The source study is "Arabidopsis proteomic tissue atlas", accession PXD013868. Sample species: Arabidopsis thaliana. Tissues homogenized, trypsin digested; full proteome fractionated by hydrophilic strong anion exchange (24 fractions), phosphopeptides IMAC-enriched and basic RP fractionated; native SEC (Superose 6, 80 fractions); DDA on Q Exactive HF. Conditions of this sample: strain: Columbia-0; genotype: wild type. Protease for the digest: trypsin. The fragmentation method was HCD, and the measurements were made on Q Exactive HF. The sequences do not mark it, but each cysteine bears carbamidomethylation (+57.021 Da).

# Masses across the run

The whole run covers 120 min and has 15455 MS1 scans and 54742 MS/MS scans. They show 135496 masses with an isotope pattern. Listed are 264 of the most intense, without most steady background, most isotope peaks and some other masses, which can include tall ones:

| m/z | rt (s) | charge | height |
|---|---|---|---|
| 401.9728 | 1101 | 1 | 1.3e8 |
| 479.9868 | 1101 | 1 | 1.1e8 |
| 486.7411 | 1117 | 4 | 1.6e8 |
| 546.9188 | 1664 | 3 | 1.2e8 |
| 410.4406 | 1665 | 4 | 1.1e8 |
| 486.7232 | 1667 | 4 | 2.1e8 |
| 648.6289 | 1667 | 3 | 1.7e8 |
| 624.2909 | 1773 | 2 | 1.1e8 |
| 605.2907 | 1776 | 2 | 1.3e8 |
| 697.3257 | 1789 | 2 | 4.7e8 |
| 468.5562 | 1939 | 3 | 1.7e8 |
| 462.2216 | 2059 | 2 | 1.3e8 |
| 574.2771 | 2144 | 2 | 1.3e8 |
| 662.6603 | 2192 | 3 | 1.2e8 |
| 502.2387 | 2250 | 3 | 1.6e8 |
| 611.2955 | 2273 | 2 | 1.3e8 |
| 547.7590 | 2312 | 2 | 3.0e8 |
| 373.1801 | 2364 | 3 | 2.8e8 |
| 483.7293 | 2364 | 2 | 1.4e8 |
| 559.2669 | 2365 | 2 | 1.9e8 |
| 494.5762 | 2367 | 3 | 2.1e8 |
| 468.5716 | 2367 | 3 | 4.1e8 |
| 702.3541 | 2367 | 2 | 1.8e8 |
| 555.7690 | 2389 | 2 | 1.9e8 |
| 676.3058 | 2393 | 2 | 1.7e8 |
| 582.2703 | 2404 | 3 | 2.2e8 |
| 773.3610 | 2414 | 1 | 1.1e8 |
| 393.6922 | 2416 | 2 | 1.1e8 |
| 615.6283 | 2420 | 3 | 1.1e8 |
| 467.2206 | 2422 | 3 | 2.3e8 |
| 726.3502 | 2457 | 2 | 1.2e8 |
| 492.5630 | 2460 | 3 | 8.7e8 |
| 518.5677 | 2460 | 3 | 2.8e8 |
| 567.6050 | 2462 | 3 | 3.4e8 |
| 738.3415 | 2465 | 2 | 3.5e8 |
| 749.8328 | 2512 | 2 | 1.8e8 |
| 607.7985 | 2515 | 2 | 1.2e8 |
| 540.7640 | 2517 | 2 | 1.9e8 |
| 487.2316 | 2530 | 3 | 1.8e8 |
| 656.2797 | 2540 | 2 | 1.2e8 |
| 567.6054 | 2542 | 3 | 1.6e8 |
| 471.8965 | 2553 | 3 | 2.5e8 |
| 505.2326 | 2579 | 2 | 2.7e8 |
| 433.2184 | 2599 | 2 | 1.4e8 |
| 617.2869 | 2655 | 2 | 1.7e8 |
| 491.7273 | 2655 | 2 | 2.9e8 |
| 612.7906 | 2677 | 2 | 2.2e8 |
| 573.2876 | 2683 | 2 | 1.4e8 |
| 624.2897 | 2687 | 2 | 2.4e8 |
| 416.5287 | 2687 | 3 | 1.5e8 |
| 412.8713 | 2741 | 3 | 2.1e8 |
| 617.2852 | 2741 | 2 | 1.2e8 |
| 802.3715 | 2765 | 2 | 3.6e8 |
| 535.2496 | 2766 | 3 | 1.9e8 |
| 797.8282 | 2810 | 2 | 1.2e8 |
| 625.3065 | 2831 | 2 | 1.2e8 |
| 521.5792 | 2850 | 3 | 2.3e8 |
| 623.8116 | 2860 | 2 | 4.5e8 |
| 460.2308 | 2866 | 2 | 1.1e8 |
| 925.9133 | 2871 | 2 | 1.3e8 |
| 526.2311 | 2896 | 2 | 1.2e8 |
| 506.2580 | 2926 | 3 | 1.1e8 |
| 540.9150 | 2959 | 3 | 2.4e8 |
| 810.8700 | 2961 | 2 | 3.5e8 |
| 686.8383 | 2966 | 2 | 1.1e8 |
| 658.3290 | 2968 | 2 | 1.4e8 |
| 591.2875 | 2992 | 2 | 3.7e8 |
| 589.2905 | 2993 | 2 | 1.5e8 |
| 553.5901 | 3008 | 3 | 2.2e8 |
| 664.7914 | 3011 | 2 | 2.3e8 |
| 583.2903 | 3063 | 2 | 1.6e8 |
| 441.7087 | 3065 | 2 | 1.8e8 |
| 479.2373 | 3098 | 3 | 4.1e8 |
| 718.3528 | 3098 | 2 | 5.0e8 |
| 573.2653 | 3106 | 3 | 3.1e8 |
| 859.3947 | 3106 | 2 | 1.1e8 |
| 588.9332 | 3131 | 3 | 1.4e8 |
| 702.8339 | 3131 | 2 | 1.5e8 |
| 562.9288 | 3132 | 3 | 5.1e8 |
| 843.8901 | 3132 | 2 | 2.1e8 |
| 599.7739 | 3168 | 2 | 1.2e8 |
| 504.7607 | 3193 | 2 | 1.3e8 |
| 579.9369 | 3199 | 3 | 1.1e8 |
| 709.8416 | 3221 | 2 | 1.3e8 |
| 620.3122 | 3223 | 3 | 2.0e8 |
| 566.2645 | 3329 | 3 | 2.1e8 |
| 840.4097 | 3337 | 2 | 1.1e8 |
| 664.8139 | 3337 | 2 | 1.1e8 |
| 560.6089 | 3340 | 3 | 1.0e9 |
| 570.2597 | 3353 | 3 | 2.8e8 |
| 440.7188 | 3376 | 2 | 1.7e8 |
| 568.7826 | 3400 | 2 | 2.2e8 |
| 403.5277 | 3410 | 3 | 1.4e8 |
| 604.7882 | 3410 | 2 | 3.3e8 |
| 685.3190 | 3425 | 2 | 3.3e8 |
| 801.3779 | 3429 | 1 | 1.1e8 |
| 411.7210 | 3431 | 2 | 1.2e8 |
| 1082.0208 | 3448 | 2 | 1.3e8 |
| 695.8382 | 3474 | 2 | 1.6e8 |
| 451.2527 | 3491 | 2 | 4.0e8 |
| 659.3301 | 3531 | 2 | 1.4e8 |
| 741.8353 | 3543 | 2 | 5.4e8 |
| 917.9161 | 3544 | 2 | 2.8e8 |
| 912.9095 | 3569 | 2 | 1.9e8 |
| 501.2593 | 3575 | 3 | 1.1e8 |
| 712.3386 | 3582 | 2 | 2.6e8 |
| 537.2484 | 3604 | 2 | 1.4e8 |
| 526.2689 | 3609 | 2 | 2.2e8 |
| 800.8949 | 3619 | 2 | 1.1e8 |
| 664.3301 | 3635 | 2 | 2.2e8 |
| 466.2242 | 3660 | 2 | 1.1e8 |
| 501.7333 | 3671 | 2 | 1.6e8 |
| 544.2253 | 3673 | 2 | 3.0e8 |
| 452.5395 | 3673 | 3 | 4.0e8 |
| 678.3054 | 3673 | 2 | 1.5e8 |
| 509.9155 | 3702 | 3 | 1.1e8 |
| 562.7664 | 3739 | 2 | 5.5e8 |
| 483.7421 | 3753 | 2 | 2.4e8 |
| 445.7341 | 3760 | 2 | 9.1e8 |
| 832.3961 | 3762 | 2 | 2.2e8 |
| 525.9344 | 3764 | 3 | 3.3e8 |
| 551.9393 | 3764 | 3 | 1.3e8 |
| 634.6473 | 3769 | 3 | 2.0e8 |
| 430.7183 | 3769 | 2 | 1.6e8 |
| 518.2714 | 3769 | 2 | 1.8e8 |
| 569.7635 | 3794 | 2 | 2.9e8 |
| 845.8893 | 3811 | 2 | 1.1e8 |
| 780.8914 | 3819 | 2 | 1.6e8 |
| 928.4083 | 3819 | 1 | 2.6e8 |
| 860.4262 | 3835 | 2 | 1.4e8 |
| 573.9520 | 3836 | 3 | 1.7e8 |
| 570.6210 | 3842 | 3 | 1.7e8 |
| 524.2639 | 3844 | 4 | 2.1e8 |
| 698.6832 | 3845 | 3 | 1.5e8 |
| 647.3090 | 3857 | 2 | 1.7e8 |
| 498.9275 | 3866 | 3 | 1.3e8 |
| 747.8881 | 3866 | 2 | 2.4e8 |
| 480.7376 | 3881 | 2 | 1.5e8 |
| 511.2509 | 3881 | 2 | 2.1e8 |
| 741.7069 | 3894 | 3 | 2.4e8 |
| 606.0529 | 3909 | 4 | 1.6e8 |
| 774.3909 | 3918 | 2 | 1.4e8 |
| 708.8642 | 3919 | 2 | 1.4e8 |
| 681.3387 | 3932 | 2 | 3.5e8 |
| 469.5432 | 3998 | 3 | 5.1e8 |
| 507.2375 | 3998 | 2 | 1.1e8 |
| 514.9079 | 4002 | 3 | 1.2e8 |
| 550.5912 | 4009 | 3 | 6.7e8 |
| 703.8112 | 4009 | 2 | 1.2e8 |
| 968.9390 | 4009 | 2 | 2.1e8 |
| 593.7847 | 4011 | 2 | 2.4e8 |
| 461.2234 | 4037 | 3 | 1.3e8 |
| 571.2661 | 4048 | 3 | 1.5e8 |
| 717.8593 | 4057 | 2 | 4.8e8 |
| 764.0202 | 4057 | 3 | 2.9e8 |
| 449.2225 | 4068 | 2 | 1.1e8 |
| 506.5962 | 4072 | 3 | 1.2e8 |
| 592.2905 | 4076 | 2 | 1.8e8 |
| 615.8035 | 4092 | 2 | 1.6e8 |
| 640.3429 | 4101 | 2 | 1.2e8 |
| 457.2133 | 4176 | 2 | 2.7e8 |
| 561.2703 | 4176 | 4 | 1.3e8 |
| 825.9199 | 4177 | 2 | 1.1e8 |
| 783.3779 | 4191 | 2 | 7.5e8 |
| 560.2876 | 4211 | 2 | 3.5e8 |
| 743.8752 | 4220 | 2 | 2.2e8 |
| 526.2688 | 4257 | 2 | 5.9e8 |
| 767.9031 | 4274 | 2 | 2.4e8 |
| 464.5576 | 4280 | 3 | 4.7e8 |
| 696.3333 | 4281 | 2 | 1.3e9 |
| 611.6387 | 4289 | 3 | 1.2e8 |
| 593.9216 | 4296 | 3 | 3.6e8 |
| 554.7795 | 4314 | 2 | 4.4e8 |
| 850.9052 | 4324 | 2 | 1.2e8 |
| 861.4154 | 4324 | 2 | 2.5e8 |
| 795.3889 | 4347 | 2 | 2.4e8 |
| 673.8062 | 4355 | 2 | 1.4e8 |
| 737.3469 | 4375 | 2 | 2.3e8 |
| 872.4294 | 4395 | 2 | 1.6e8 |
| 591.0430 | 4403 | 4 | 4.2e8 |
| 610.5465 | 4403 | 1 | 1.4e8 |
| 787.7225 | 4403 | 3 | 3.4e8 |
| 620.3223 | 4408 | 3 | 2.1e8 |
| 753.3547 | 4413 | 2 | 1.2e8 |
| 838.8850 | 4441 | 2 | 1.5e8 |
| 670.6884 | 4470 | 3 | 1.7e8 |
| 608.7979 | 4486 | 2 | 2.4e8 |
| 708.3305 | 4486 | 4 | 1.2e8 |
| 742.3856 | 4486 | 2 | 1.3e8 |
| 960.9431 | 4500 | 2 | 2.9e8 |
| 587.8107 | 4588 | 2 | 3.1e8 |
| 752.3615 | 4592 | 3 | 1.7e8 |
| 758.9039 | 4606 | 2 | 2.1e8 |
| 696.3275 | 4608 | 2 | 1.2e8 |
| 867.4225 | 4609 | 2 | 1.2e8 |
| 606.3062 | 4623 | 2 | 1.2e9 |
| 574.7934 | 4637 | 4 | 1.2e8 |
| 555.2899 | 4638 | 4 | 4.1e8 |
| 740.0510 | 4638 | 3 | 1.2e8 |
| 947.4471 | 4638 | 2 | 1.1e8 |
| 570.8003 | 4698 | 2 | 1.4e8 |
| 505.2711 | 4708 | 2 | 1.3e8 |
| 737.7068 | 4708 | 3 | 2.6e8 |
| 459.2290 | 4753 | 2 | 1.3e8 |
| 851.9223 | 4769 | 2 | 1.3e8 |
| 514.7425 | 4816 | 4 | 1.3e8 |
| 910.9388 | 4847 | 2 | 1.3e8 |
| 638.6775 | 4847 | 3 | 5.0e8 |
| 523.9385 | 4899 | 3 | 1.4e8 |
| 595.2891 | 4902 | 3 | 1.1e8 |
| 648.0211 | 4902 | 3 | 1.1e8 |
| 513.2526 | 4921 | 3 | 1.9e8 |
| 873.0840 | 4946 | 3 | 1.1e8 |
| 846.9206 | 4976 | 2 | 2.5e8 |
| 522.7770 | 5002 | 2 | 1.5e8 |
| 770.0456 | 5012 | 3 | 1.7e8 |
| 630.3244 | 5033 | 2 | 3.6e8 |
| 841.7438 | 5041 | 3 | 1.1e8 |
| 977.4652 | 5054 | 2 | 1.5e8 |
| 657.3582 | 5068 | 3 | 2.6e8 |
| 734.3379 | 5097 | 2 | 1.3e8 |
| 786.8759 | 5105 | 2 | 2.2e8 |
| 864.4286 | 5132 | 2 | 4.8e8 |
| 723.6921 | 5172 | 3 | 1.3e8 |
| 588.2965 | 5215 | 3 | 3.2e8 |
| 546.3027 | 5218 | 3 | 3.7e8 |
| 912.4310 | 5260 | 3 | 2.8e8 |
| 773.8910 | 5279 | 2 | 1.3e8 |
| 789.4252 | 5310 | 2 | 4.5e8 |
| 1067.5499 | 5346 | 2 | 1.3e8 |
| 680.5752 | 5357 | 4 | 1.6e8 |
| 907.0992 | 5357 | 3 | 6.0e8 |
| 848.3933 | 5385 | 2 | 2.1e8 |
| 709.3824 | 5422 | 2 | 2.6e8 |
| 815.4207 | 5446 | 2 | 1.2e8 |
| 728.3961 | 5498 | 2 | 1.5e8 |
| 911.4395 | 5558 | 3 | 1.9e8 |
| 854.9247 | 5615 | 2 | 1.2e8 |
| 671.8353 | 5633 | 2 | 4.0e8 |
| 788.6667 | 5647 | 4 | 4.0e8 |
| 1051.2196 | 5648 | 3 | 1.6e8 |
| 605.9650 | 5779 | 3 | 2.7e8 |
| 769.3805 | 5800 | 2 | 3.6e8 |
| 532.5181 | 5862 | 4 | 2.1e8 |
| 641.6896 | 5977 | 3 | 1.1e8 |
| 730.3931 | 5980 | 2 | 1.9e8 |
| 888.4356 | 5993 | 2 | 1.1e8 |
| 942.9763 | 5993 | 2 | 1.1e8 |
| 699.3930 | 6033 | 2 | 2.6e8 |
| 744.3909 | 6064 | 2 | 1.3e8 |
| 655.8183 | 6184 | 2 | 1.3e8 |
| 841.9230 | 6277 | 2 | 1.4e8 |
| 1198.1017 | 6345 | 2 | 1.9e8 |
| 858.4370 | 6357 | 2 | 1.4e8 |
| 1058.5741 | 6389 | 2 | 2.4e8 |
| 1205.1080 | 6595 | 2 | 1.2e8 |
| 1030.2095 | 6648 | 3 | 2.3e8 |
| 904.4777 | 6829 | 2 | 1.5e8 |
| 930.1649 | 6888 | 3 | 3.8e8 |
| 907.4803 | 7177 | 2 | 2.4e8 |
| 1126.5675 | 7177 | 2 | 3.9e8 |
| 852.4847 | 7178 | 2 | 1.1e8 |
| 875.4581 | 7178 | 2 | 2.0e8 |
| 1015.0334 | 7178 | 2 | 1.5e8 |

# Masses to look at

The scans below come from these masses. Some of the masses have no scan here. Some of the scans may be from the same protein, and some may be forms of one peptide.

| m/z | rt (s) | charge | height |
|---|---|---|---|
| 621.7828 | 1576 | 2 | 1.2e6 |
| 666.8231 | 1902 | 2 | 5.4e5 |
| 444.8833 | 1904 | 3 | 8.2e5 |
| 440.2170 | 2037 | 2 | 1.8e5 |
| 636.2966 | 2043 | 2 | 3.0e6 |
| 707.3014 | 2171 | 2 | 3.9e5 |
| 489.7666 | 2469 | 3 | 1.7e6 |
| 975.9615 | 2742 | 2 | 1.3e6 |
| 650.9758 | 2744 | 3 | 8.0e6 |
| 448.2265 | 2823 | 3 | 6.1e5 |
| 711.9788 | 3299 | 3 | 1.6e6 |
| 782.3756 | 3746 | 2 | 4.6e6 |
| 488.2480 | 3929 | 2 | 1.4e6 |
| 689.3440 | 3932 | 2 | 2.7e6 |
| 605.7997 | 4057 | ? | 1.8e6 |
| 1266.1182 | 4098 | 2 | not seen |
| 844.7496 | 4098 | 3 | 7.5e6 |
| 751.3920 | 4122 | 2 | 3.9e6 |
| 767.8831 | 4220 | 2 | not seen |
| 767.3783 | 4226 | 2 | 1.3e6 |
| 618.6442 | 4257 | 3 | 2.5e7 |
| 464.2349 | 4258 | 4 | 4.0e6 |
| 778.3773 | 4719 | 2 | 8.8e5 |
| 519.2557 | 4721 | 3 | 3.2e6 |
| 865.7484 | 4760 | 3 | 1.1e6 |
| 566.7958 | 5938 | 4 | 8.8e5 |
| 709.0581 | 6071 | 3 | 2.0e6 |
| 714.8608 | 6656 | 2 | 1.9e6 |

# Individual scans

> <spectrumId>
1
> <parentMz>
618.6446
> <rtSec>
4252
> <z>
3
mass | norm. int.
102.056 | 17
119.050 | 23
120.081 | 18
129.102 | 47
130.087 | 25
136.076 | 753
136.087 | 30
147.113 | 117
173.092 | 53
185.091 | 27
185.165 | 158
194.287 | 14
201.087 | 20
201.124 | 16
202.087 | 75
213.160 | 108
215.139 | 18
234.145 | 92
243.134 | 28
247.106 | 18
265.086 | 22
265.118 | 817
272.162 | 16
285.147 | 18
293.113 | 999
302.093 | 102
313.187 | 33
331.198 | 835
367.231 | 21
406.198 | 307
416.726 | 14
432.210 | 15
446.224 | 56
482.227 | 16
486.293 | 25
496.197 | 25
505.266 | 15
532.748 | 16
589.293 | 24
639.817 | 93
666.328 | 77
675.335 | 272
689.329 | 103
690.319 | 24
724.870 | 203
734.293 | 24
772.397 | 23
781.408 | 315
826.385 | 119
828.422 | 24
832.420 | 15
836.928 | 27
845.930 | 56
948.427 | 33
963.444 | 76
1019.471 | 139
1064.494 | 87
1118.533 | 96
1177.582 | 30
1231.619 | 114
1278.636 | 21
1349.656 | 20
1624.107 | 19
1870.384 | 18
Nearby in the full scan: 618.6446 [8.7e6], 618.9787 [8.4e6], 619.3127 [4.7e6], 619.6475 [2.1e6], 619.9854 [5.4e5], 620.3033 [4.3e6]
Leading candidate: YELVATITHHGWDPSK
Confidence in the match: secure
Protein: Ubiquitin carboxyl-terminal hydrolase 24 (UBP24, Q9FPS3)
Peak identities:
* 293.113 = b2
* 331.198 = y3
* 265.118 = a2
* 136.076 = Imm-Y
* 781.408 = y14^2
* 406.198 = b3
* 675.335 = y12^2
* 724.870 = y13^2
* 185.165 = int(LV-28)
* 826.385 = y7
* 147.113 = y1
* 213.160 = int(LV)
* 689.329 = y6
* 639.817 = y11^2
* 234.145 = y2
* 1064.494 = y9
* 666.328 = y12-18^2
* 963.444 = y8
* 446.224 = y4
* 845.930 = y15^2
* 173.092 = int(AT)
* 129.102 = y1-18
* 313.187 = y3-18
* 1177.582 = y10
* 243.134 = int(EL)
* 185.091 = int(PS)
* 836.928 = y15-18^2
* 496.197 = int(HGWD)
* 130.087 = y1-17
* 589.293 = y10^2
* 772.397 = y14-18^2
* 1278.636 = y11
* 1349.656 = y12
* 215.139 = int(TI)
* 102.056 = Imm-E
* 532.748 = y9^2
* 482.227 = y8^2
* 272.162 = int(VAT)
* 505.266 = b4

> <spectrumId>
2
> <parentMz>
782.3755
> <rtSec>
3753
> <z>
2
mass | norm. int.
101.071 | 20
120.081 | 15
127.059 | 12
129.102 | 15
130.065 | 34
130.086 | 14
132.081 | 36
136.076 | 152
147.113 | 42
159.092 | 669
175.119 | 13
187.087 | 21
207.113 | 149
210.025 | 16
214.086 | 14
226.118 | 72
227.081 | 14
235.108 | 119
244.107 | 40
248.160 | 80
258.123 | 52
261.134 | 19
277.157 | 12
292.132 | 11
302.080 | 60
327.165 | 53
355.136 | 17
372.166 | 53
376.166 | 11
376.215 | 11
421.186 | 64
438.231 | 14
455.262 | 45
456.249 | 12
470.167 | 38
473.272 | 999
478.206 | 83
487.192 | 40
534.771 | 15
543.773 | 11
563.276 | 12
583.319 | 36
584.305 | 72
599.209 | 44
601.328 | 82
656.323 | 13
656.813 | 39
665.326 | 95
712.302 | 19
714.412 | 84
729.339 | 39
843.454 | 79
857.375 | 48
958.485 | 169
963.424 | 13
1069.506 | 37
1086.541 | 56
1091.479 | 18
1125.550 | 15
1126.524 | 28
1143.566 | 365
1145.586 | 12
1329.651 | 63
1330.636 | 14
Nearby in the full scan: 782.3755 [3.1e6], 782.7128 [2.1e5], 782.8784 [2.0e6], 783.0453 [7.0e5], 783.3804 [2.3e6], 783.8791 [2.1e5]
Leading candidate: YAWGQDELQPQTK
Confidence in the match: secure
Protein: Mannosyl-oligosaccharide 1,2-alpha-mannosidase MNS2 (MNS2, Q8H116)
Peak identities:
* 473.272 = y4
* 159.092 = Imm-W
* 1143.566 = y10
* 958.485 = y8
* 136.076 = Imm-Y
* 207.113 = a2
* 235.108 = b2
* 665.326 = y11^2
* 714.412 = y6
* 478.206 = b4
* 601.328 = y5
* 248.160 = y2
* 843.454 = y7
* 584.305 = y5-17
* 226.118 = int(QP)
* 421.186 = b3
* 1329.651 = y11
* 1086.541 = y9
* 372.166 = int(WGQ)
* 327.165 = int(PQT)
* 258.123 = int(AW)
* 455.262 = y4-18
* 147.113 = y1
* 487.192 = int(WGQD)
* 244.107 = int(WG)
* 656.813 = y11-17^2
* 1069.506 = y9-17
* 583.319 = y5-18
* 1126.524 = y10-17
* 101.071 = Imm-Q
* 1091.479 = b9
* 129.102 = y1-18
* 1125.550 = y10-18
* 534.771 = y9-18^2
* 130.086 = y1-17
* 656.323 = y11-18^2
* 963.424 = b8
* 563.276 = y10-18^2
* 456.249 = y4-17
* 376.215 = y3
* 543.773 = y9^2

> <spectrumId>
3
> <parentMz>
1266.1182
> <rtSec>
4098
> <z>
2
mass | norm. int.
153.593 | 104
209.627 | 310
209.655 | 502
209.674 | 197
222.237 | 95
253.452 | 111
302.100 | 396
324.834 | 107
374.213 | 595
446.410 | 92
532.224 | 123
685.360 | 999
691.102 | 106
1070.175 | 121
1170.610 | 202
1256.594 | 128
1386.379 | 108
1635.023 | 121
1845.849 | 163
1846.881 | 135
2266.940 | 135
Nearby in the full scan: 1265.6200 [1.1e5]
Leading candidate: SVTEDVSVNSLKDVQEDPVDAQR at M+1
Confidence in the match: uncertain
Protein: Mannosyl-oligosaccharide 1,2-alpha-mannosidase MNS2 (MNS2, Q8H116), if the peptide is right
Peak identities:
* 685.360 = y6
* 374.213 = y3
* 1845.849 = b17
* 1256.594 = precursor-18^2
* 532.224 = b5

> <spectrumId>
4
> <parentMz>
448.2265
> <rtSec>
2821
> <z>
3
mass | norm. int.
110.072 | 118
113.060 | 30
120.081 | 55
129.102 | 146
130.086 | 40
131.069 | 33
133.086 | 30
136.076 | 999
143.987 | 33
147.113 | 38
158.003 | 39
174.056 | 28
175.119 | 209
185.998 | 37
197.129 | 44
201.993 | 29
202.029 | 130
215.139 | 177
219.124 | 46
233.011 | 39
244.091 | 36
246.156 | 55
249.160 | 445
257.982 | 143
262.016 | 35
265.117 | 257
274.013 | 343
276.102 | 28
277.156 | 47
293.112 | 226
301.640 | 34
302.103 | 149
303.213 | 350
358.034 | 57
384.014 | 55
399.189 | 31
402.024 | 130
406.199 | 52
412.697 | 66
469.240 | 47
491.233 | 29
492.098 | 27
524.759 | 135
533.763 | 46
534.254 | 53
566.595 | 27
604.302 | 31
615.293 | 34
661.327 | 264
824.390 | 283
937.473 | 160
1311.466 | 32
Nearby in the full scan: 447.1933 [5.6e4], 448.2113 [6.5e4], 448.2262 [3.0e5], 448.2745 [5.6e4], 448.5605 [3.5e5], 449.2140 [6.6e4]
Leading candidate: IYELYNEDKR
Confidence in the match: secure
Protein: Glucan endo-1,3-beta-glucosidase 4 (At3g13560, Q94CD8)
Peak identities:
* 136.076 = Imm-Y
* 249.160 = a2
* 303.213 = y2
* 824.390 = y6
* 661.327 = y5
* 265.117 = int(YE-28)
* 293.112 = int(YE)
* 175.119 = y1
* 937.473 = y7
* 524.759 = y8-18^2
* 412.697 = y6^2
* 406.199 = b3
* 277.156 = b2
* 469.240 = y7^2
* 533.763 = y8^2
* 244.091 = int(NE)
* 615.293 = y9^2

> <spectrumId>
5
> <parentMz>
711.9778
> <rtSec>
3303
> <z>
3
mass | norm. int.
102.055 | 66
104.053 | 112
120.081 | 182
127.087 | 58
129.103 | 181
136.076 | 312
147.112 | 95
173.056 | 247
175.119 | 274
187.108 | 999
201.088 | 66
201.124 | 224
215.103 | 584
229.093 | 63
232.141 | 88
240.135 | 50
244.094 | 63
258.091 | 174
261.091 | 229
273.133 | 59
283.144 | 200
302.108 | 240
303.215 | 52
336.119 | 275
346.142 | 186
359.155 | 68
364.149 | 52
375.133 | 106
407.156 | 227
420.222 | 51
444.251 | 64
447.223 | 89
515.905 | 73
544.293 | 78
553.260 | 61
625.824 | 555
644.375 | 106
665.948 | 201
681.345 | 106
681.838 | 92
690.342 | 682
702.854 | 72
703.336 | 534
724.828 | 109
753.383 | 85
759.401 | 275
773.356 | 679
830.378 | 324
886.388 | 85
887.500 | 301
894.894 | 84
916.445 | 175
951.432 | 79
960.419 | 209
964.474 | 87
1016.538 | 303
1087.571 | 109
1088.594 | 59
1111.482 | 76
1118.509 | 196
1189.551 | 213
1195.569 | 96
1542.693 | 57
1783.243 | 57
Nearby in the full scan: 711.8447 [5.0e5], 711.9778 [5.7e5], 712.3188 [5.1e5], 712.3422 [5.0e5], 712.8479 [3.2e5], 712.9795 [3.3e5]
Leading candidate: DVMENPCVASDGYTYEKR
Confidence in the match: secure
Protein: U-box domain-containing protein 51 (PUB51, Q9FKG5)
Peak identities:
* 187.108 = a2
* 773.356 = y13^2
* 215.103 = b2
* 830.378 = y14^2
* 136.076 = Imm-Y
* 336.119 = int(DGY)
* 175.119 = y1
* 1189.551 = y10
* 960.419 = y16^2
* 1118.509 = y9
* 346.142 = b3
* 104.053 = Imm-M
* 724.828 = y12^2
* 375.133 = int(MEN)
* 886.388 = y15-17^2
* 894.894 = y15^2
* 102.055 = Imm-E
* 303.215 = y2

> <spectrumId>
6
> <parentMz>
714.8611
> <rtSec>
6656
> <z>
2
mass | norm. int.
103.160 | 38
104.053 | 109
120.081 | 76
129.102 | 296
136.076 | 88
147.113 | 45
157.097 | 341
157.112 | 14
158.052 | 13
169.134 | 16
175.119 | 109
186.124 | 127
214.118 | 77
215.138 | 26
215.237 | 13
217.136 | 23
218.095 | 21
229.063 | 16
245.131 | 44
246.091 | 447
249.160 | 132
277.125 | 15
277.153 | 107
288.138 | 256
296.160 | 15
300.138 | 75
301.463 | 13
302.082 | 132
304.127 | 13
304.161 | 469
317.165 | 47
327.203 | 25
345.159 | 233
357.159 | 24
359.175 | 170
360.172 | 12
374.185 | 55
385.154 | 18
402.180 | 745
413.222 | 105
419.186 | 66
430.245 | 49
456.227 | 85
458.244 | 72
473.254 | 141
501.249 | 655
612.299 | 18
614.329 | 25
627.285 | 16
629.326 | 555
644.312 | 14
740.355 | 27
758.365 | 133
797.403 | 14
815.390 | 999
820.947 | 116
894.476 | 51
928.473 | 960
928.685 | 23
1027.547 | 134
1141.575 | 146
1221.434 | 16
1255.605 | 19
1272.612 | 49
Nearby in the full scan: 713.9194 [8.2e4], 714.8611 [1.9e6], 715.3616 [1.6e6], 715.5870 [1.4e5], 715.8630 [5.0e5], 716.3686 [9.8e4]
Leading candidate: (carb)-IMNVLGEPIDER
Confidence in the match: probable
Protein: ATP synthase subunit beta-1, mitochondrial (At5g08670, P83483) (or a close relative)
Peak identities:
* 815.390 = y7
* 928.473 = y8
* 402.180 = b3
* 501.249 = b4
* 629.326 = y5
* 304.161 = y2
* 246.091 = int(MN)
* 157.097 = b1
* 129.102 = a1
* 288.138 = b2
* 345.159 = int(MNV)
* 1141.575 = y10
* 473.254 = a4
* 1027.547 = y9
* 758.365 = y6
* 186.124 = int(NV-28)
* 104.053 = Imm-M
* 175.119 = y1
* 456.227 = y8-17^2
* 214.118 = int(NV)
* 458.244 = int(MNVL)
* 419.186 = y3
* 374.185 = a3
* 740.355 = y6-18
* 327.203 = int(NVL)
* 614.329 = b5
* 218.095 = int(MN-28)
* 1255.605 = y11-17
* 385.154 = b3-17
* 612.299 = y5-17

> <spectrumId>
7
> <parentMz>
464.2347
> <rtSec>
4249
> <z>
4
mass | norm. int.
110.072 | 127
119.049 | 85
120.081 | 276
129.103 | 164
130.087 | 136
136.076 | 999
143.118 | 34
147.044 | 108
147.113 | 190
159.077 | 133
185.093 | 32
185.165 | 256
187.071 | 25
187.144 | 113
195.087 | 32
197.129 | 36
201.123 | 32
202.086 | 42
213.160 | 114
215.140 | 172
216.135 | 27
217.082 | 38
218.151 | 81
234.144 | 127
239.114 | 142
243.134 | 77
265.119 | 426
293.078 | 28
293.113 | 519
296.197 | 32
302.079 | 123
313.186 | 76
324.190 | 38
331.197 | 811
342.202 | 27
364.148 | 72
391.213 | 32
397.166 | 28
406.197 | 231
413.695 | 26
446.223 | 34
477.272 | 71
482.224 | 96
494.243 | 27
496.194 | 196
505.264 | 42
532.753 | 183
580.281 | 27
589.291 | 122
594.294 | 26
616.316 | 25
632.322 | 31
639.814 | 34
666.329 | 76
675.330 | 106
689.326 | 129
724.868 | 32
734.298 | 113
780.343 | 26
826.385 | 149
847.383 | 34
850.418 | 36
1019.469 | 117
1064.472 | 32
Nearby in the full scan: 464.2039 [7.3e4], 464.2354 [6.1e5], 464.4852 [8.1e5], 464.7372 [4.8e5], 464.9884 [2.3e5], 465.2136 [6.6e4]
Same neutral mass as scan 1, in a different charge state and at about the same time. The peaks in common include that scan's y6, y7, y8^2, y9^2, y10^2, y11^2, y12^2 and y13^2.
Leading candidate: YELVATITHHGWDPSK
Confidence in the match: secure
Protein: Ubiquitin carboxyl-terminal hydrolase 24 (UBP24, Q9FPS3)
Peak identities:
* 136.076 = Imm-Y
* 331.197 = y3
* 293.113 = b2
* 265.119 = a2
* 185.165 = int(LV-28)
* 406.197 = b3
* 496.194 = int(HGWD)
* 147.113 = y1
* 532.753 = y9^2
* 215.140 = int(TI)
* 129.103 = y1-18
* 826.385 = y7
* 239.114 = int(TH)
* 130.087 = y1-17
* 689.326 = y6
* 234.144 = y2
* 110.072 = Imm-H
* 589.291 = y10^2
* 213.160 = int(LV)
* 187.144 = int(TI-28)
* 675.330 = y12^2
* 482.224 = y8^2
* 243.134 = int(EL)
* 313.186 = y3-18
* 666.329 = y12-18^2
* 477.272 = a4
* 505.264 = b4
* 324.190 = int(ELV-18)
* 197.129 = int(TI-18)
* 639.814 = y11^2
* 446.223 = y4
* 724.868 = y13^2
* 185.093 = int(PS)
* 195.087 = int(HG)
* 580.281 = y10-18^2
* 216.135 = y2-18
* 342.202 = int(ELV)
* 413.695 = y7^2

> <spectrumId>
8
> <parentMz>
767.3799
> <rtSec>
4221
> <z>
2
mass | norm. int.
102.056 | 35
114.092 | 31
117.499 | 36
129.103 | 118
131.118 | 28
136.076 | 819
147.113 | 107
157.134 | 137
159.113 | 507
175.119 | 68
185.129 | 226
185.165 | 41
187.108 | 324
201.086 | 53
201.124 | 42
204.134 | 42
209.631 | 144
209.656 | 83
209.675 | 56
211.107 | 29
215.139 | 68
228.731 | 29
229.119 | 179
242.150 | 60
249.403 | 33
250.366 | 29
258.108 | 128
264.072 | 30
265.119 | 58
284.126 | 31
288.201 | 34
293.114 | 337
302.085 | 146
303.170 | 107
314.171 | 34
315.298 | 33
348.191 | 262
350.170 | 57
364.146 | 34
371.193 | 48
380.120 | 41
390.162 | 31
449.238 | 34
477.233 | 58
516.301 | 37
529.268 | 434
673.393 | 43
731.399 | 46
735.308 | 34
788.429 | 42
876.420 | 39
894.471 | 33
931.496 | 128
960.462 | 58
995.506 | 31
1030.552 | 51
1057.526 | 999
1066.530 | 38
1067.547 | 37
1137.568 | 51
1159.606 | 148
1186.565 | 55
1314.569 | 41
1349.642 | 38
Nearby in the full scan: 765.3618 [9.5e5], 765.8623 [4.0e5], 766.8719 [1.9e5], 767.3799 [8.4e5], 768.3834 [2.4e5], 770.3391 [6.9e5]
Leading candidate: ALYEPGDDSGAGILR
Confidence in the match: secure
Protein: Protein TIFY 4B (TIFY4B, Q8GY55)
Peak identities:
* 1057.526 = y11
* 136.076 = Imm-Y
* 529.268 = y11^2
* 293.114 = int(YE)
* 348.191 = b3
* 185.129 = b2
* 157.134 = a2
* 175.119 = y1
* 242.150 = int(AGI)
* 265.119 = int(YE-28)
* 960.462 = y10
* 477.233 = b4
* 1186.565 = y12
* 673.393 = y7
* 788.429 = y8
* 1349.642 = y13
* 102.056 = Imm-E
* 449.238 = a4
* 288.201 = y2
* 284.126 = int(EPG)
* 390.162 = int(YEP)

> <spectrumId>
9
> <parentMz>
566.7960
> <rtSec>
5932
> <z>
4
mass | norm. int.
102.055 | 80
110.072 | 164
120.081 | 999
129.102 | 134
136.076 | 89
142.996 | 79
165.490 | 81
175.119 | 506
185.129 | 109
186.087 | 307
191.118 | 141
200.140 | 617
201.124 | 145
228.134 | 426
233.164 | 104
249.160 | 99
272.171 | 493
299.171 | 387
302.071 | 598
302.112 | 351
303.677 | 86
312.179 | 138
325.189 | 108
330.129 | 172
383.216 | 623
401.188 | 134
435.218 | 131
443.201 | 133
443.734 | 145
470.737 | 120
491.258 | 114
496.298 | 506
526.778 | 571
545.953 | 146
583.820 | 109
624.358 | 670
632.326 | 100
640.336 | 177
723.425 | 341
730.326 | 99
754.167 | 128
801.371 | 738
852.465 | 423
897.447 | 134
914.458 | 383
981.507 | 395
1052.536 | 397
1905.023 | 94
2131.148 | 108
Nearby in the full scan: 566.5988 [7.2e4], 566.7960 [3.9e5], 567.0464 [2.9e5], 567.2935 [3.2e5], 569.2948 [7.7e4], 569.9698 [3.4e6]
Leading candidate: AFSHMLNLANLAEEVQIAHR
Confidence in the match: secure
Protein: Phosphoenolpyruvate carboxylase 3 (PPC3, Q84VW9)
Peak identities:
* 120.081 = Imm-F
* 801.371 = b7
* 624.358 = y5
* 383.216 = y3
* 200.140 = int(LN-28)
* 526.778 = y9^2
* 496.298 = y4
* 175.119 = y1
* 228.134 = int(LN)
* 852.465 = y7
* 1052.536 = y9
* 981.507 = y8
* 299.171 = int(NLA)
* 914.458 = b8
* 723.425 = y6
* 186.087 = int(AN)
* 640.336 = y11^2
* 330.129 = int(AEE)
* 110.072 = Imm-H
* 191.118 = a2
* 312.179 = y2
* 401.188 = b7^2
* 443.201 = b4
* 491.258 = y8^2
* 185.129 = int(LA)
* 102.055 = Imm-E

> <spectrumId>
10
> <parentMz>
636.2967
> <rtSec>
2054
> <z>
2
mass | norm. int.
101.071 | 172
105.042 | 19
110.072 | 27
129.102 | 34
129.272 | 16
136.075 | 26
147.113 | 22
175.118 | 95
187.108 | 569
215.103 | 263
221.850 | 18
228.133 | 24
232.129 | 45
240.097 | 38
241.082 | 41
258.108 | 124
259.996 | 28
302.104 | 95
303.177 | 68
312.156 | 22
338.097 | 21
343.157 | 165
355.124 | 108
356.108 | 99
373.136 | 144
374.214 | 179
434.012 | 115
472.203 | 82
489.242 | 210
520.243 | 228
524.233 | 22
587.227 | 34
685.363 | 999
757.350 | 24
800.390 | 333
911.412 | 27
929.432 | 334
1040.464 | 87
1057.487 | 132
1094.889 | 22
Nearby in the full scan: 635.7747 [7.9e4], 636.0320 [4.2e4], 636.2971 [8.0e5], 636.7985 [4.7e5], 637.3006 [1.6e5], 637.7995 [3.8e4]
Leading candidate: DVQEDPVDAQR
Confidence in the match: secure
Protein: Mannosyl-oligosaccharide 1,2-alpha-mannosidase MNS2 (MNS2, Q8H116)
Peak identities:
* 685.363 = y6
* 187.108 = a2
* 929.432 = y8
* 800.390 = y7
* 215.103 = b2
* 520.243 = y9-18^2
* 489.242 = y4
* 374.214 = y3
* 101.071 = Imm-Q
* 343.157 = b3
* 373.136 = int(QED)
* 1057.487 = y9
* 258.108 = int(QE)
* 355.124 = int(QED-18)
* 175.118 = y1
* 1040.464 = y9-17
* 472.203 = b4
* 303.177 = y2
* 240.097 = int(QE-18)
* 587.227 = b5
* 228.133 = int(VQ)
* 312.156 = int(DPV)

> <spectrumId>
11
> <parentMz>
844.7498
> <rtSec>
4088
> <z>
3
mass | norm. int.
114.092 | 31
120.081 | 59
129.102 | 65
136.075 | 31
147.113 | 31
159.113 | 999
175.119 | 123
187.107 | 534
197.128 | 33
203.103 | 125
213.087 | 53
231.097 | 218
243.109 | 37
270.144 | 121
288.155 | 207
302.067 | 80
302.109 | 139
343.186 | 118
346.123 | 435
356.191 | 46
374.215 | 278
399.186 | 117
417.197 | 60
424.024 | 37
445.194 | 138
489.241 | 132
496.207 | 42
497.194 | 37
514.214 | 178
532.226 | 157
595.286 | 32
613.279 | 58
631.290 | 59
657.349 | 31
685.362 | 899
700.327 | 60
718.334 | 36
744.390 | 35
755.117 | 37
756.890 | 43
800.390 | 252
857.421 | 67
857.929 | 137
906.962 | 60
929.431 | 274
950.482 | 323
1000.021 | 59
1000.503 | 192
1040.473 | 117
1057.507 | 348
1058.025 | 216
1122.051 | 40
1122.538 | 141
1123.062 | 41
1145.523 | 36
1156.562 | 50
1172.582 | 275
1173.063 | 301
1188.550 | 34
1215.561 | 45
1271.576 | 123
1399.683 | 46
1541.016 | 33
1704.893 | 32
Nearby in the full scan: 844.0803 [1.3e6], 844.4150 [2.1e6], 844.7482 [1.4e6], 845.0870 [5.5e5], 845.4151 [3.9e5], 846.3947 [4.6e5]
Leading candidate: SVTEDVSVNSLKDVQEDPVDAQR at M+2
Confidence in the match: secure
Protein: Mannosyl-oligosaccharide 1,2-alpha-mannosidase MNS2 (MNS2, Q8H116)
Peak identities:
* 159.113 = a2
* 685.362 = y6
* 187.107 = b2
* 346.123 = int(TED)
* 1057.507 = y9
* 950.482 = y17^2
* 374.215 = y3
* 1172.582 = y21^2
* 929.431 = y8
* 800.390 = y7
* 231.097 = int(TE)
* 288.155 = b3
* 514.214 = b5-18
* 532.226 = b5
* 445.194 = int(VTED)
* 857.929 = y15^2+i
* 489.241 = y4
* 203.103 = int(TE-28)
* 175.119 = y1
* 1271.576 = y11
* 270.144 = b3-18
* 343.186 = y6^2
* 1040.473 = y9-17
* 399.186 = b4-18
* 857.421 = y15^2
* 700.327 = b7-18
* 417.197 = b4
* 906.962 = y16^2
* 631.290 = b6
* 1000.021 = y18^2
* 613.279 = b6-18
* 213.087 = int(DP)
* 1156.562 = y10
* 1399.683 = y12
* 756.890 = y13^2
* 1122.051 = y20^2
* 718.334 = b7
* 197.128 = int(PV)

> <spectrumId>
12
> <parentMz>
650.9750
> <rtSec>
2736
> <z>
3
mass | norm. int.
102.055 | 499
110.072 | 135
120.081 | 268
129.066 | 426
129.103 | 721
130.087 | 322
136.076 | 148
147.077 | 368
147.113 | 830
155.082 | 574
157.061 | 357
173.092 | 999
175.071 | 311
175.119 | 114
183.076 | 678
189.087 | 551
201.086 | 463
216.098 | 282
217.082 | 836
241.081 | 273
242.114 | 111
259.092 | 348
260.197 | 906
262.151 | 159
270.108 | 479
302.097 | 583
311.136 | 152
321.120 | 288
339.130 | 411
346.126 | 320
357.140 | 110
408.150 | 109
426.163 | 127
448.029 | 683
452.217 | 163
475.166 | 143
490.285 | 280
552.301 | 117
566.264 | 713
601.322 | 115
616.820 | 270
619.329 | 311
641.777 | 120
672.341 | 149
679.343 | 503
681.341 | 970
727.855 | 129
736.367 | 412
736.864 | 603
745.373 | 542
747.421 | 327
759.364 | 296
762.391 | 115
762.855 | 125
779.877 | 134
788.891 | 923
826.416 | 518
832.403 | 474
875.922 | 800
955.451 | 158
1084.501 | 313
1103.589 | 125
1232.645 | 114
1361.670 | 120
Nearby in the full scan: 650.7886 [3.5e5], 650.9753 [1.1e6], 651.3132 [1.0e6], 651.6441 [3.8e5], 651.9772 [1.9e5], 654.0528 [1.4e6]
Leading candidate: EASSSQEENEIKETEIK
Confidence in the match: secure
Protein: Transmembrane protein (C24_LOCUS20536, A0A5S9XZJ7)
Peak identities:
* 173.092 = a2
* 681.341 = y11^2
* 788.891 = y13^2
* 260.197 = y2
* 147.113 = y1
* 875.922 = y15^2
* 129.103 = y1-18
* 183.076 = b2-18
* 736.864 = y12-17^2
* 745.373 = y12^2
* 102.055 = a1
* 270.108 = b3-18
* 832.403 = y14^2
* 201.086 = b2
* 736.367 = y12-18^2
* 147.077 = int(SS-28)
* 157.061 = int(SS-18)
* 259.092 = int(EE)
* 747.421 = y6
* 130.087 = y1-17
* 619.329 = y5
* 175.071 = int(SS)
* 216.098 = int(SQ)
* 490.285 = y4
* 241.081 = int(EE-18)
* 616.820 = y10^2
* 672.341 = y11-18^2
* 779.877 = y13-18^2
* 1103.589 = y9
* 1361.670 = y11
* 552.301 = y9^2
* 601.322 = y5-18
* 1232.645 = y10
* 357.140 = b4-18

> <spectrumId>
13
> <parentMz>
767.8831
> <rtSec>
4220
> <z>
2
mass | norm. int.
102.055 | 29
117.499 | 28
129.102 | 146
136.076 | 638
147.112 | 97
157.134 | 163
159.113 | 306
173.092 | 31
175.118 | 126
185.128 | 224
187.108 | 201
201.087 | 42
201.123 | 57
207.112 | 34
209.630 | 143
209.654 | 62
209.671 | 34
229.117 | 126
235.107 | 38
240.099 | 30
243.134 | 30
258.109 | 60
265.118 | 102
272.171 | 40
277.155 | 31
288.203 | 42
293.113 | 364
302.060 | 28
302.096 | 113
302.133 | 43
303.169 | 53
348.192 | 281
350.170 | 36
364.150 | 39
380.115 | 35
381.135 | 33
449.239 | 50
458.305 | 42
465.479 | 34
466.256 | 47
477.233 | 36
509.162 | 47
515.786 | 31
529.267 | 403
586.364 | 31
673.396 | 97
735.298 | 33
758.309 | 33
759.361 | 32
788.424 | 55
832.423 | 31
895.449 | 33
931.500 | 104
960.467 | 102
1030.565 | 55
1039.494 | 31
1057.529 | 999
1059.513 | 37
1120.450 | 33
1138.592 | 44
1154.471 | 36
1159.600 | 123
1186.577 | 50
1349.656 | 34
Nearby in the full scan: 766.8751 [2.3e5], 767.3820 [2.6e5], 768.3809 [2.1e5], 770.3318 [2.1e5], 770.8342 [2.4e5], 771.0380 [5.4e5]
Leading candidate: ALYEPGDDSGAGILR at M+1
Confidence in the match: secure
Protein: Protein TIFY 4B (TIFY4B, Q8GY55)
Peak identities:
* 1057.529 = y11
* 136.076 = Imm-Y
* 529.267 = y11^2
* 293.113 = int(YE)
* 348.192 = b3
* 185.128 = b2
* 157.134 = a2
* 175.118 = y1
* 265.118 = int(YE-28)
* 960.467 = y10
* 673.396 = y7
* 788.424 = y8
* 1186.577 = y12
* 449.239 = a4
* 288.203 = y2
* 458.305 = y4
* 477.233 = b4
* 277.155 = int(LY)
* 586.364 = y6
* 102.055 = Imm-E

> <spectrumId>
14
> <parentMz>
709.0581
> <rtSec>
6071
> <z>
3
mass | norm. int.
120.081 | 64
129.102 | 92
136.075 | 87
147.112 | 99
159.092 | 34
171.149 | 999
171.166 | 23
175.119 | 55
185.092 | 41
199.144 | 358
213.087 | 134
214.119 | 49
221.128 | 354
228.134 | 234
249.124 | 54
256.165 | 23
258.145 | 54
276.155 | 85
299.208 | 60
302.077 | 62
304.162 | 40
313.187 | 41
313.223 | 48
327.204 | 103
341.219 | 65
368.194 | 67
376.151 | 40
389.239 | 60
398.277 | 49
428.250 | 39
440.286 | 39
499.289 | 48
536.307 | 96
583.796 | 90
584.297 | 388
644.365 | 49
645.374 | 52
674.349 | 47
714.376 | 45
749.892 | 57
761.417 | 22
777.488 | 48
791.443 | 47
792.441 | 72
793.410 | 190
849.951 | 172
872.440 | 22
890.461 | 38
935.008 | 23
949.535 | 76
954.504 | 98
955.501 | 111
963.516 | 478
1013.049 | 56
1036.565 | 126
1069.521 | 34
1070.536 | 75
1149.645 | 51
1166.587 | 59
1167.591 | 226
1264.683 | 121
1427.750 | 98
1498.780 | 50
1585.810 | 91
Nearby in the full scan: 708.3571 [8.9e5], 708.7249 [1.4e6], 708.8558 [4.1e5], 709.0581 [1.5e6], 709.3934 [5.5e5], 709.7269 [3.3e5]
Leading candidate: VVGGLLSAYDLSGDKIFLEK at M+1
Confidence in the match: secure
Protein: Mannosyl-oligosaccharide 1,2-alpha-mannosidase MNS2 (MNS2, Q8H116)
Peak identities:
* 171.149 = a2
* 963.516 = y18^2
* 199.144 = b2
* 228.134 = int(GGL)
* 793.410 = y14^2
* 849.951 = y15^2
* 1036.565 = y9
* 1264.683 = y11
* 327.204 = int(VGGL)
* 147.112 = y1
* 954.504 = y18-18^2
* 1427.750 = y12
* 536.307 = y4
* 129.102 = y1-18
* 1585.810 = y14
* 136.075 = Imm-Y
* 276.155 = y2
* 949.535 = y8
* 341.219 = int(GGLL)
* 120.081 = Imm-F
* 389.239 = y3
* 749.892 = y13^2
* 1013.049 = y19^2
* 258.145 = y2-18
* 1149.645 = y10
* 1498.780 = y13
* 214.119 = int(VGG)
* 777.488 = y6
* 714.376 = y12^2
* 313.187 = b4
* 935.008 = y17^2
* 256.165 = b3

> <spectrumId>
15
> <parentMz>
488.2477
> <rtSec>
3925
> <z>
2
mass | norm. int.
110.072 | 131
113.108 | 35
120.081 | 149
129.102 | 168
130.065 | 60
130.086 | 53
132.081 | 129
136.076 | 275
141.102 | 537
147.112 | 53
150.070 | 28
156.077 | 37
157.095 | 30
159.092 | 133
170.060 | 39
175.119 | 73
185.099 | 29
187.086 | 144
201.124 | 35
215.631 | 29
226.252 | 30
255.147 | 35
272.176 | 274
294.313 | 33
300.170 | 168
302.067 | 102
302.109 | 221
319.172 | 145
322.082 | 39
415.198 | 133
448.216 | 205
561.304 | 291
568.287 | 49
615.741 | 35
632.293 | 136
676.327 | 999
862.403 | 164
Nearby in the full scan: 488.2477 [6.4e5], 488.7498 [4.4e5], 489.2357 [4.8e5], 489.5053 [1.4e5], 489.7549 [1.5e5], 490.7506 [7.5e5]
Leading candidate: LWDIESGR
Confidence in the match: secure
Protein: WD repeat-containing protein ATCSA-1 (ATCSA-1, Q93ZG3)
Peak identities:
* 676.327 = y6
* 561.304 = y5
* 272.176 = a2
* 448.216 = y4
* 300.170 = b2
* 862.403 = y7
* 319.172 = y3
* 159.092 = Imm-W
* 415.198 = b3
* 175.119 = y1

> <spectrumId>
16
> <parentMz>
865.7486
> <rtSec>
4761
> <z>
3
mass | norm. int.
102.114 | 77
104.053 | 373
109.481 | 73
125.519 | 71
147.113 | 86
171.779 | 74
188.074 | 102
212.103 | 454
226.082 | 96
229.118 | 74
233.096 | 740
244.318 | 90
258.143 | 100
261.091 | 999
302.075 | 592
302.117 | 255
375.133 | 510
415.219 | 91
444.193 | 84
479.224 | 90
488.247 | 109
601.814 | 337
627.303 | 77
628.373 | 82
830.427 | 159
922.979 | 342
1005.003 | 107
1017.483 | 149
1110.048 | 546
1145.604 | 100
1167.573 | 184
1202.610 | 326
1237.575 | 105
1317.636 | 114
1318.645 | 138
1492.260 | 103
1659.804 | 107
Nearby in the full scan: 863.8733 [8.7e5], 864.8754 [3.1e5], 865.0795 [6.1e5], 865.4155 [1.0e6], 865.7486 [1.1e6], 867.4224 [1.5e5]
Leading candidate: MENPNYSVVEIDGPDSAFRPVEK at M+2
Confidence in the match: probable
Protein: Probable xyloglucan glycosyltransferase 5 (CSLC5, Q9SB75)
Peak identities:
* 261.091 = b2
* 233.096 = a2
* 1110.048 = y20^2
* 375.133 = b3
* 212.103 = int(NP)
* 104.053 = Imm-M
* 922.979 = y17^2
* 601.814 = y11^2
* 1202.610 = y11
* 1318.645 = y12+i
* 1317.636 = y12
* 258.143 = y2-18
* 1145.604 = y10
* 415.219 = int(SVVE)
* 147.113 = y1
* 628.373 = y5
* 229.118 = int(VE)

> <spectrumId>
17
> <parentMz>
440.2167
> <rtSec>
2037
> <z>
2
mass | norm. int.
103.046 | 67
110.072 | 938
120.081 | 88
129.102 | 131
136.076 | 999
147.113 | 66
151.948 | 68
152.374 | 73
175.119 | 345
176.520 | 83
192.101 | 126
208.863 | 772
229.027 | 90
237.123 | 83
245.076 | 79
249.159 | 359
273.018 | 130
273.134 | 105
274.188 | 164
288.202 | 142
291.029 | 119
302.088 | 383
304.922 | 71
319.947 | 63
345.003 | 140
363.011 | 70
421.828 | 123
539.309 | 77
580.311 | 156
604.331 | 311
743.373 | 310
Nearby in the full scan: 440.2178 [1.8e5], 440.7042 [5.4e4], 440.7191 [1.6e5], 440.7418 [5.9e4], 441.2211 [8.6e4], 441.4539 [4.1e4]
Leading candidate: no peptide assigned

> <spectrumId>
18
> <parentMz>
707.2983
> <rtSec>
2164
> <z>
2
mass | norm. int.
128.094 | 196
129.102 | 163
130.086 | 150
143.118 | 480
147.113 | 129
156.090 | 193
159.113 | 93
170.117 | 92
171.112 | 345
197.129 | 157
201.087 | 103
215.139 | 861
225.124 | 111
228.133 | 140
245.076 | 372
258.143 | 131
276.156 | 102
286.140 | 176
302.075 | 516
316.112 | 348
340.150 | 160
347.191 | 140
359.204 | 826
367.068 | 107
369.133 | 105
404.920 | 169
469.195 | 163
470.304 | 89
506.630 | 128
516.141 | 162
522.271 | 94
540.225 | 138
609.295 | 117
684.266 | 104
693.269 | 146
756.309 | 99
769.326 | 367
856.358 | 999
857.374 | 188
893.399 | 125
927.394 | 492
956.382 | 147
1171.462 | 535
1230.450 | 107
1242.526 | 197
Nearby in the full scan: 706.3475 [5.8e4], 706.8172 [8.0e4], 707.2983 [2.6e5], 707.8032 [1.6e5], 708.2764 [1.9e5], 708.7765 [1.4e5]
Leading candidate: EIDEASCSYPSR
Confidence in the match: secure
Protein: F22C12.6 (Q9SH68)
Peak identities:
* 856.358 = y7
* 215.139 = a2
* 359.204 = y3
* 1171.462 = y10
* 927.394 = y8
* 245.076 = int(DE)
* 769.326 = y6
* 316.112 = int(DEA)
* 469.195 = b4-18
* 340.150 = b3-18
* 540.225 = b5-18
* 609.295 = y5
* 225.124 = b2-18
* 201.087 = int(EA)

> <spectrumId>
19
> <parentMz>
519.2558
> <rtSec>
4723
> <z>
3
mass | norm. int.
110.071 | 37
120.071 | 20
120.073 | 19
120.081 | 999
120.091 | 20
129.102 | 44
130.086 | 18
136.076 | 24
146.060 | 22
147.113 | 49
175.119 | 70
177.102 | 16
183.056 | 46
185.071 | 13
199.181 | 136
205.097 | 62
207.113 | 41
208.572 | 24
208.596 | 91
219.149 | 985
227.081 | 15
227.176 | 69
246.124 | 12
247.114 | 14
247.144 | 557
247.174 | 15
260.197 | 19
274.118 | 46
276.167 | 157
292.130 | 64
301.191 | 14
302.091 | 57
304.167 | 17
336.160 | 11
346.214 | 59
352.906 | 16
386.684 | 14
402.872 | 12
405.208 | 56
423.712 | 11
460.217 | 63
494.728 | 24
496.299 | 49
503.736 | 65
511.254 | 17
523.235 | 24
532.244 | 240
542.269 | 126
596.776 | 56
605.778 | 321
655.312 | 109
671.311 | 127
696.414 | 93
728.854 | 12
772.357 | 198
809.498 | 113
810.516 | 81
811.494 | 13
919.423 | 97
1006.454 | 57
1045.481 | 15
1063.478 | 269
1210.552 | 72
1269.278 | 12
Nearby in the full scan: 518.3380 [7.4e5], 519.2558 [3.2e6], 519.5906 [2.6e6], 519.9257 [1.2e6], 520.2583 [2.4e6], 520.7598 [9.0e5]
Leading candidate: VFVFGSFTEHETR
Confidence in the match: secure
Protein: Ubiquitin carboxyl-terminal hydrolase 24 (UBP24, Q9FPS3)
Peak identities:
* 120.081 = Imm-F
* 219.149 = a2
* 247.144 = b2
* 605.778 = y10^2
* 1063.478 = y9
* 532.244 = y9^2
* 772.357 = y6
* 276.167 = y2
* 671.311 = y5
* 542.269 = y4
* 655.312 = y11^2
* 919.423 = y7
* 1210.552 = y10
* 175.119 = y1
* 503.736 = y8^2
* 292.130 = int(FGS)
* 460.217 = y7^2
* 205.097 = int(FG)
* 346.214 = b3
* 1006.454 = y8
* 405.208 = y3
* 596.776 = y10-18^2
* 274.118 = int(FGS-18)
* 110.071 = Imm-H
* 494.728 = y8-18^2
* 523.235 = y9-18^2
* 304.167 = int(VFG)
* 177.102 = int(FG-28)
* 1045.481 = y9-18
* 386.684 = y6^2
* 728.854 = y12^2
* 336.160 = y5^2

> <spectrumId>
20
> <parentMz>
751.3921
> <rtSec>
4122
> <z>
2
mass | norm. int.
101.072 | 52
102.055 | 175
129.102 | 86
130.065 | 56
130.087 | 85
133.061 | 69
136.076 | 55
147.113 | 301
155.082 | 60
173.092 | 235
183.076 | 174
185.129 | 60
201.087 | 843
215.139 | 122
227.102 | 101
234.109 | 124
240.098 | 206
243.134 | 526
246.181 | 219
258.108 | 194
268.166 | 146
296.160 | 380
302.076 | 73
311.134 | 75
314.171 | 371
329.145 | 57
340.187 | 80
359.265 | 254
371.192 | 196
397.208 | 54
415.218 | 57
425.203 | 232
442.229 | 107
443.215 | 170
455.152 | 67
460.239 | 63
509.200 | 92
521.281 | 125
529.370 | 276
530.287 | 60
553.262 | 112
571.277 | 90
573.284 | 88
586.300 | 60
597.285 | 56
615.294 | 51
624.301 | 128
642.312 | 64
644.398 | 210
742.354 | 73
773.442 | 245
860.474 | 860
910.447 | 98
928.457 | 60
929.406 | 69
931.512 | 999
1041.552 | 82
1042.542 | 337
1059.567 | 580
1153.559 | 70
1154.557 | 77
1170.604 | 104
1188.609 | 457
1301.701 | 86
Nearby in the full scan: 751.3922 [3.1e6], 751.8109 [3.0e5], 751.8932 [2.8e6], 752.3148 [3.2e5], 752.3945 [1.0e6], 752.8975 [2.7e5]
Leading candidate: EALEQASEDGLLVK
Confidence in the match: secure
Protein: Pyridoxal phosphate (PLP)-dependent transferases superfamily protein (At5g66950, A0A5S9YHY8)
Peak identities:
* 931.512 = y9
* 860.474 = y8
* 201.087 = b2
* 1059.567 = y10
* 243.134 = int(LE)
* 1188.609 = y11
* 296.160 = b3-18
* 314.171 = b3
* 1042.542 = y10-17
* 147.113 = y1
* 529.370 = y5
* 359.265 = y3
* 773.442 = y7
* 173.092 = a2
* 425.203 = b4-18
* 246.181 = y2
* 644.398 = y6
* 240.098 = int(EQ-18)
* 371.192 = int(LEQ)
* 258.108 = int(EQ)
* 102.055 = a1
* 183.076 = b2-18
* 443.215 = b4
* 624.301 = b6-18
* 521.281 = y10-18^2
* 215.139 = int(LE-28)
* 553.262 = b5-18
* 442.229 = int(ALEQ)
* 1170.604 = y11-18
* 571.277 = b5
* 129.102 = y1-18
* 1301.701 = y12
* 130.087 = y1-17
* 1041.552 = y10-18
* 311.134 = int(EQA-18)
* 642.312 = b6
* 586.300 = y11-17^2
* 530.287 = y10^2
* 185.129 = int(AL)
* 415.218 = a4
* 329.145 = int(EQA)
* 101.072 = Imm-Q

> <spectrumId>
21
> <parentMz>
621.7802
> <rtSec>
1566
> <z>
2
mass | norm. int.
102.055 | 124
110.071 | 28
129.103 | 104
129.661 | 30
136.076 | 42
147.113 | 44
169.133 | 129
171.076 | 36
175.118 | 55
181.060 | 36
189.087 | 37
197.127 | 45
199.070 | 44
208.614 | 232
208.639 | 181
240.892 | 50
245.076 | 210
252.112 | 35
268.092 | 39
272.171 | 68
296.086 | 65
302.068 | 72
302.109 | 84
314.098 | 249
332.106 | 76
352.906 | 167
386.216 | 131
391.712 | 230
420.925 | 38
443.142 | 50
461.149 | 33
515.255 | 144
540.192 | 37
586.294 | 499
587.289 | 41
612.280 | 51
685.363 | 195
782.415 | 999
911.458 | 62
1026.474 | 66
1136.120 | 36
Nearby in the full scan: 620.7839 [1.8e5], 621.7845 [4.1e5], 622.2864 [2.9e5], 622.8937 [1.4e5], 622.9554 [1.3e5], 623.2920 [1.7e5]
Leading candidate: ESDEPVAENPR
Confidence in the match: probable
Protein: Low temperature viability protein (C24_LOCUS15236, A0A5S9XJE9)
Peak identities:
* 782.415 = y7
* 586.294 = y5
* 314.098 = b3-18
* 391.712 = y7^2
* 245.076 = int(DE)
* 685.363 = y6
* 515.255 = y4
* 386.216 = y3
* 169.133 = int(PV-28)
* 102.055 = a1
* 332.106 = b3
* 272.171 = y2
* 1026.474 = y9
* 911.458 = y8
* 175.118 = y1
* 443.142 = b4-18
* 197.127 = int(PV)
* 199.070 = b2-18
* 189.087 = a2
* 540.192 = b5-18
* 461.149 = b4

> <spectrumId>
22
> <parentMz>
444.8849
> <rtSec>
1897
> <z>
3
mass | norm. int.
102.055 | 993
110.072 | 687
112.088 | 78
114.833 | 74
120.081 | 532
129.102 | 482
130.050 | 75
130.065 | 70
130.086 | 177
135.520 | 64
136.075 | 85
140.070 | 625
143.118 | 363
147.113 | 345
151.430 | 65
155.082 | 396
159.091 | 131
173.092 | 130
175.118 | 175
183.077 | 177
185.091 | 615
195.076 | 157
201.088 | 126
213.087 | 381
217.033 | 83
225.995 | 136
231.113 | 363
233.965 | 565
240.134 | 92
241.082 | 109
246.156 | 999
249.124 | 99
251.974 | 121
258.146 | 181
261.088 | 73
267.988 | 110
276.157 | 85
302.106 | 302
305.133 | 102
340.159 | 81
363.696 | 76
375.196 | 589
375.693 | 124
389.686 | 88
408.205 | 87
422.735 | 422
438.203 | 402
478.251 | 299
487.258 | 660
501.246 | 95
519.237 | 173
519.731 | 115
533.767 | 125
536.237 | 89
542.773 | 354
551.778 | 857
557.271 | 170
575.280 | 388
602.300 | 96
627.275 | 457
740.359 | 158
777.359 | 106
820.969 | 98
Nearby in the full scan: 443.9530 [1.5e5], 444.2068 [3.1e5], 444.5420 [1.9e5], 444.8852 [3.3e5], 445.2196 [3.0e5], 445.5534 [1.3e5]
Leading candidate: ETEERLEAEAR
Confidence in the match: secure
Protein: U-box domain-containing protein 51 (PUB51, Q9FKG5)
Peak identities:
* 246.156 = y2
* 102.055 = a1
* 551.778 = y9^2
* 487.258 = y8^2
* 375.196 = y3
* 627.275 = b5-18
* 422.735 = y7^2
* 575.280 = y5
* 213.087 = b2-18
* 542.773 = y9-18^2
* 478.251 = y8-18^2
* 183.077 = int(EA-18)
* 175.118 = y1
* 557.271 = y5-18
* 740.359 = b6-18
* 173.092 = int(EA-28)
* 201.088 = int(EA)
* 602.300 = y10^2
* 112.088 = Imm-R-17

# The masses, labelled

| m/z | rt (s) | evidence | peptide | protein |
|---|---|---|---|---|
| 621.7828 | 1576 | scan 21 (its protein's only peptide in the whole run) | ESDEPVAENPR | Low temperature viability protein (A0A5S9XJE9) (rests on one peptide) |
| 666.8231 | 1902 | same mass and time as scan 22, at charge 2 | ETEERLEAEAR | PUB51 |
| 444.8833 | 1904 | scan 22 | ETEERLEAEAR | PUB51 |
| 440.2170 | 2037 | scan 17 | unknown | - |
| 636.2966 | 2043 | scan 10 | DVQEDPVDAQR | MNS2 |
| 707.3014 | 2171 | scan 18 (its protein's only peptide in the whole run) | EIDEASCSYPSR | F22C12.6 (Q9SH68) (rests on one peptide) |
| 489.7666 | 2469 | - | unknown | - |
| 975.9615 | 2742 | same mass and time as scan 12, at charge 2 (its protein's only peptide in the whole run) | EASSSQEENEIKETEIK | Transmembrane protein (A0A5S9XZJ7) (rests on one peptide) |
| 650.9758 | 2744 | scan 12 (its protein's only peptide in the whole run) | EASSSQEENEIKETEIK | Transmembrane protein (A0A5S9XZJ7) (rests on one peptide) |
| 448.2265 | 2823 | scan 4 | IYELYNEDKR | At3g13560 |
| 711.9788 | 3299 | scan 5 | DVMENPCVASDGYTYEKR | PUB51 |
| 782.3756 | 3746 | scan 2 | YAWGQDELQPQTK | MNS2 |
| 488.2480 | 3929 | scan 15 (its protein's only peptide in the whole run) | LWDIESGR | ATCSA-1 (rests on one peptide) |
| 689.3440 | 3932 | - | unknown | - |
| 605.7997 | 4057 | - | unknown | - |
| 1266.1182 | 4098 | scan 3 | SVTEDVSVNSLKDVQEDPVDAQR at M+1 (uncertain) | MNS2, if the peptide is right |
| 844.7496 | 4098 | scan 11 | SVTEDVSVNSLKDVQEDPVDAQR at M+2 | MNS2 |
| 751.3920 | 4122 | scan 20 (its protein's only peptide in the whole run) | EALEQASEDGLLVK | Pyridoxal phosphate (PLP)-dependent transferases superfamily protein (A0A5S9YHY8) (rests on one peptide) |
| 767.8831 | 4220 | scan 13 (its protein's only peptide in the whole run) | ALYEPGDDSGAGILR at M+1 | TIFY4B (rests on one peptide) |
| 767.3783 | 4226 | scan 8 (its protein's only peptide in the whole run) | ALYEPGDDSGAGILR | TIFY4B (rests on one peptide) |
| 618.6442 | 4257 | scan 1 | YELVATITHHGWDPSK | UBP24 |
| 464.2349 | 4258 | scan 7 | YELVATITHHGWDPSK | UBP24 |
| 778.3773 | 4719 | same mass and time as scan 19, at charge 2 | VFVFGSFTEHETR | UBP24 |
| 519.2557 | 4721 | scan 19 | VFVFGSFTEHETR | UBP24 |
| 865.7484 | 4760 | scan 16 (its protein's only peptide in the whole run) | MENPNYSVVEIDGPDSAFRPVEK at M+2 | CSLC5 (rests on one peptide) |
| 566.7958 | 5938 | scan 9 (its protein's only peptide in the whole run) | AFSHMLNLANLAEEVQIAHR | PPC3 (rests on one peptide) |
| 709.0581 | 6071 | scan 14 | VVGGLLSAYDLSGDKIFLEK at M+1 | MNS2 |
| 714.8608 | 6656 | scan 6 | (carb)-IMNVLGEPIDER | At5g08670 (or a close relative) |

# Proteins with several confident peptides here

- Scans 1, 7 and 19: 2 peptides of Ubiquitin carboxyl-terminal hydrolase 24 (UBP24, Q9FPS3). These scans cover residues 6-18 and 493-508 of its 551 residues.
- Scans 2, 10, 11 and 14: 4 peptides of Mannosyl-oligosaccharide 1,2-alpha-mannosidase MNS2 (MNS2, Q8H116). These scans cover residues 76-98, 116-128 and 185-204 of its 572 residues. Scan 3 may belong here too.
- Scans 5 and 22: 2 peptides of U-box domain-containing protein 51 (PUB51, Q9FKG5). These scans cover residues 379-389 and 736-753 of its 796 residues.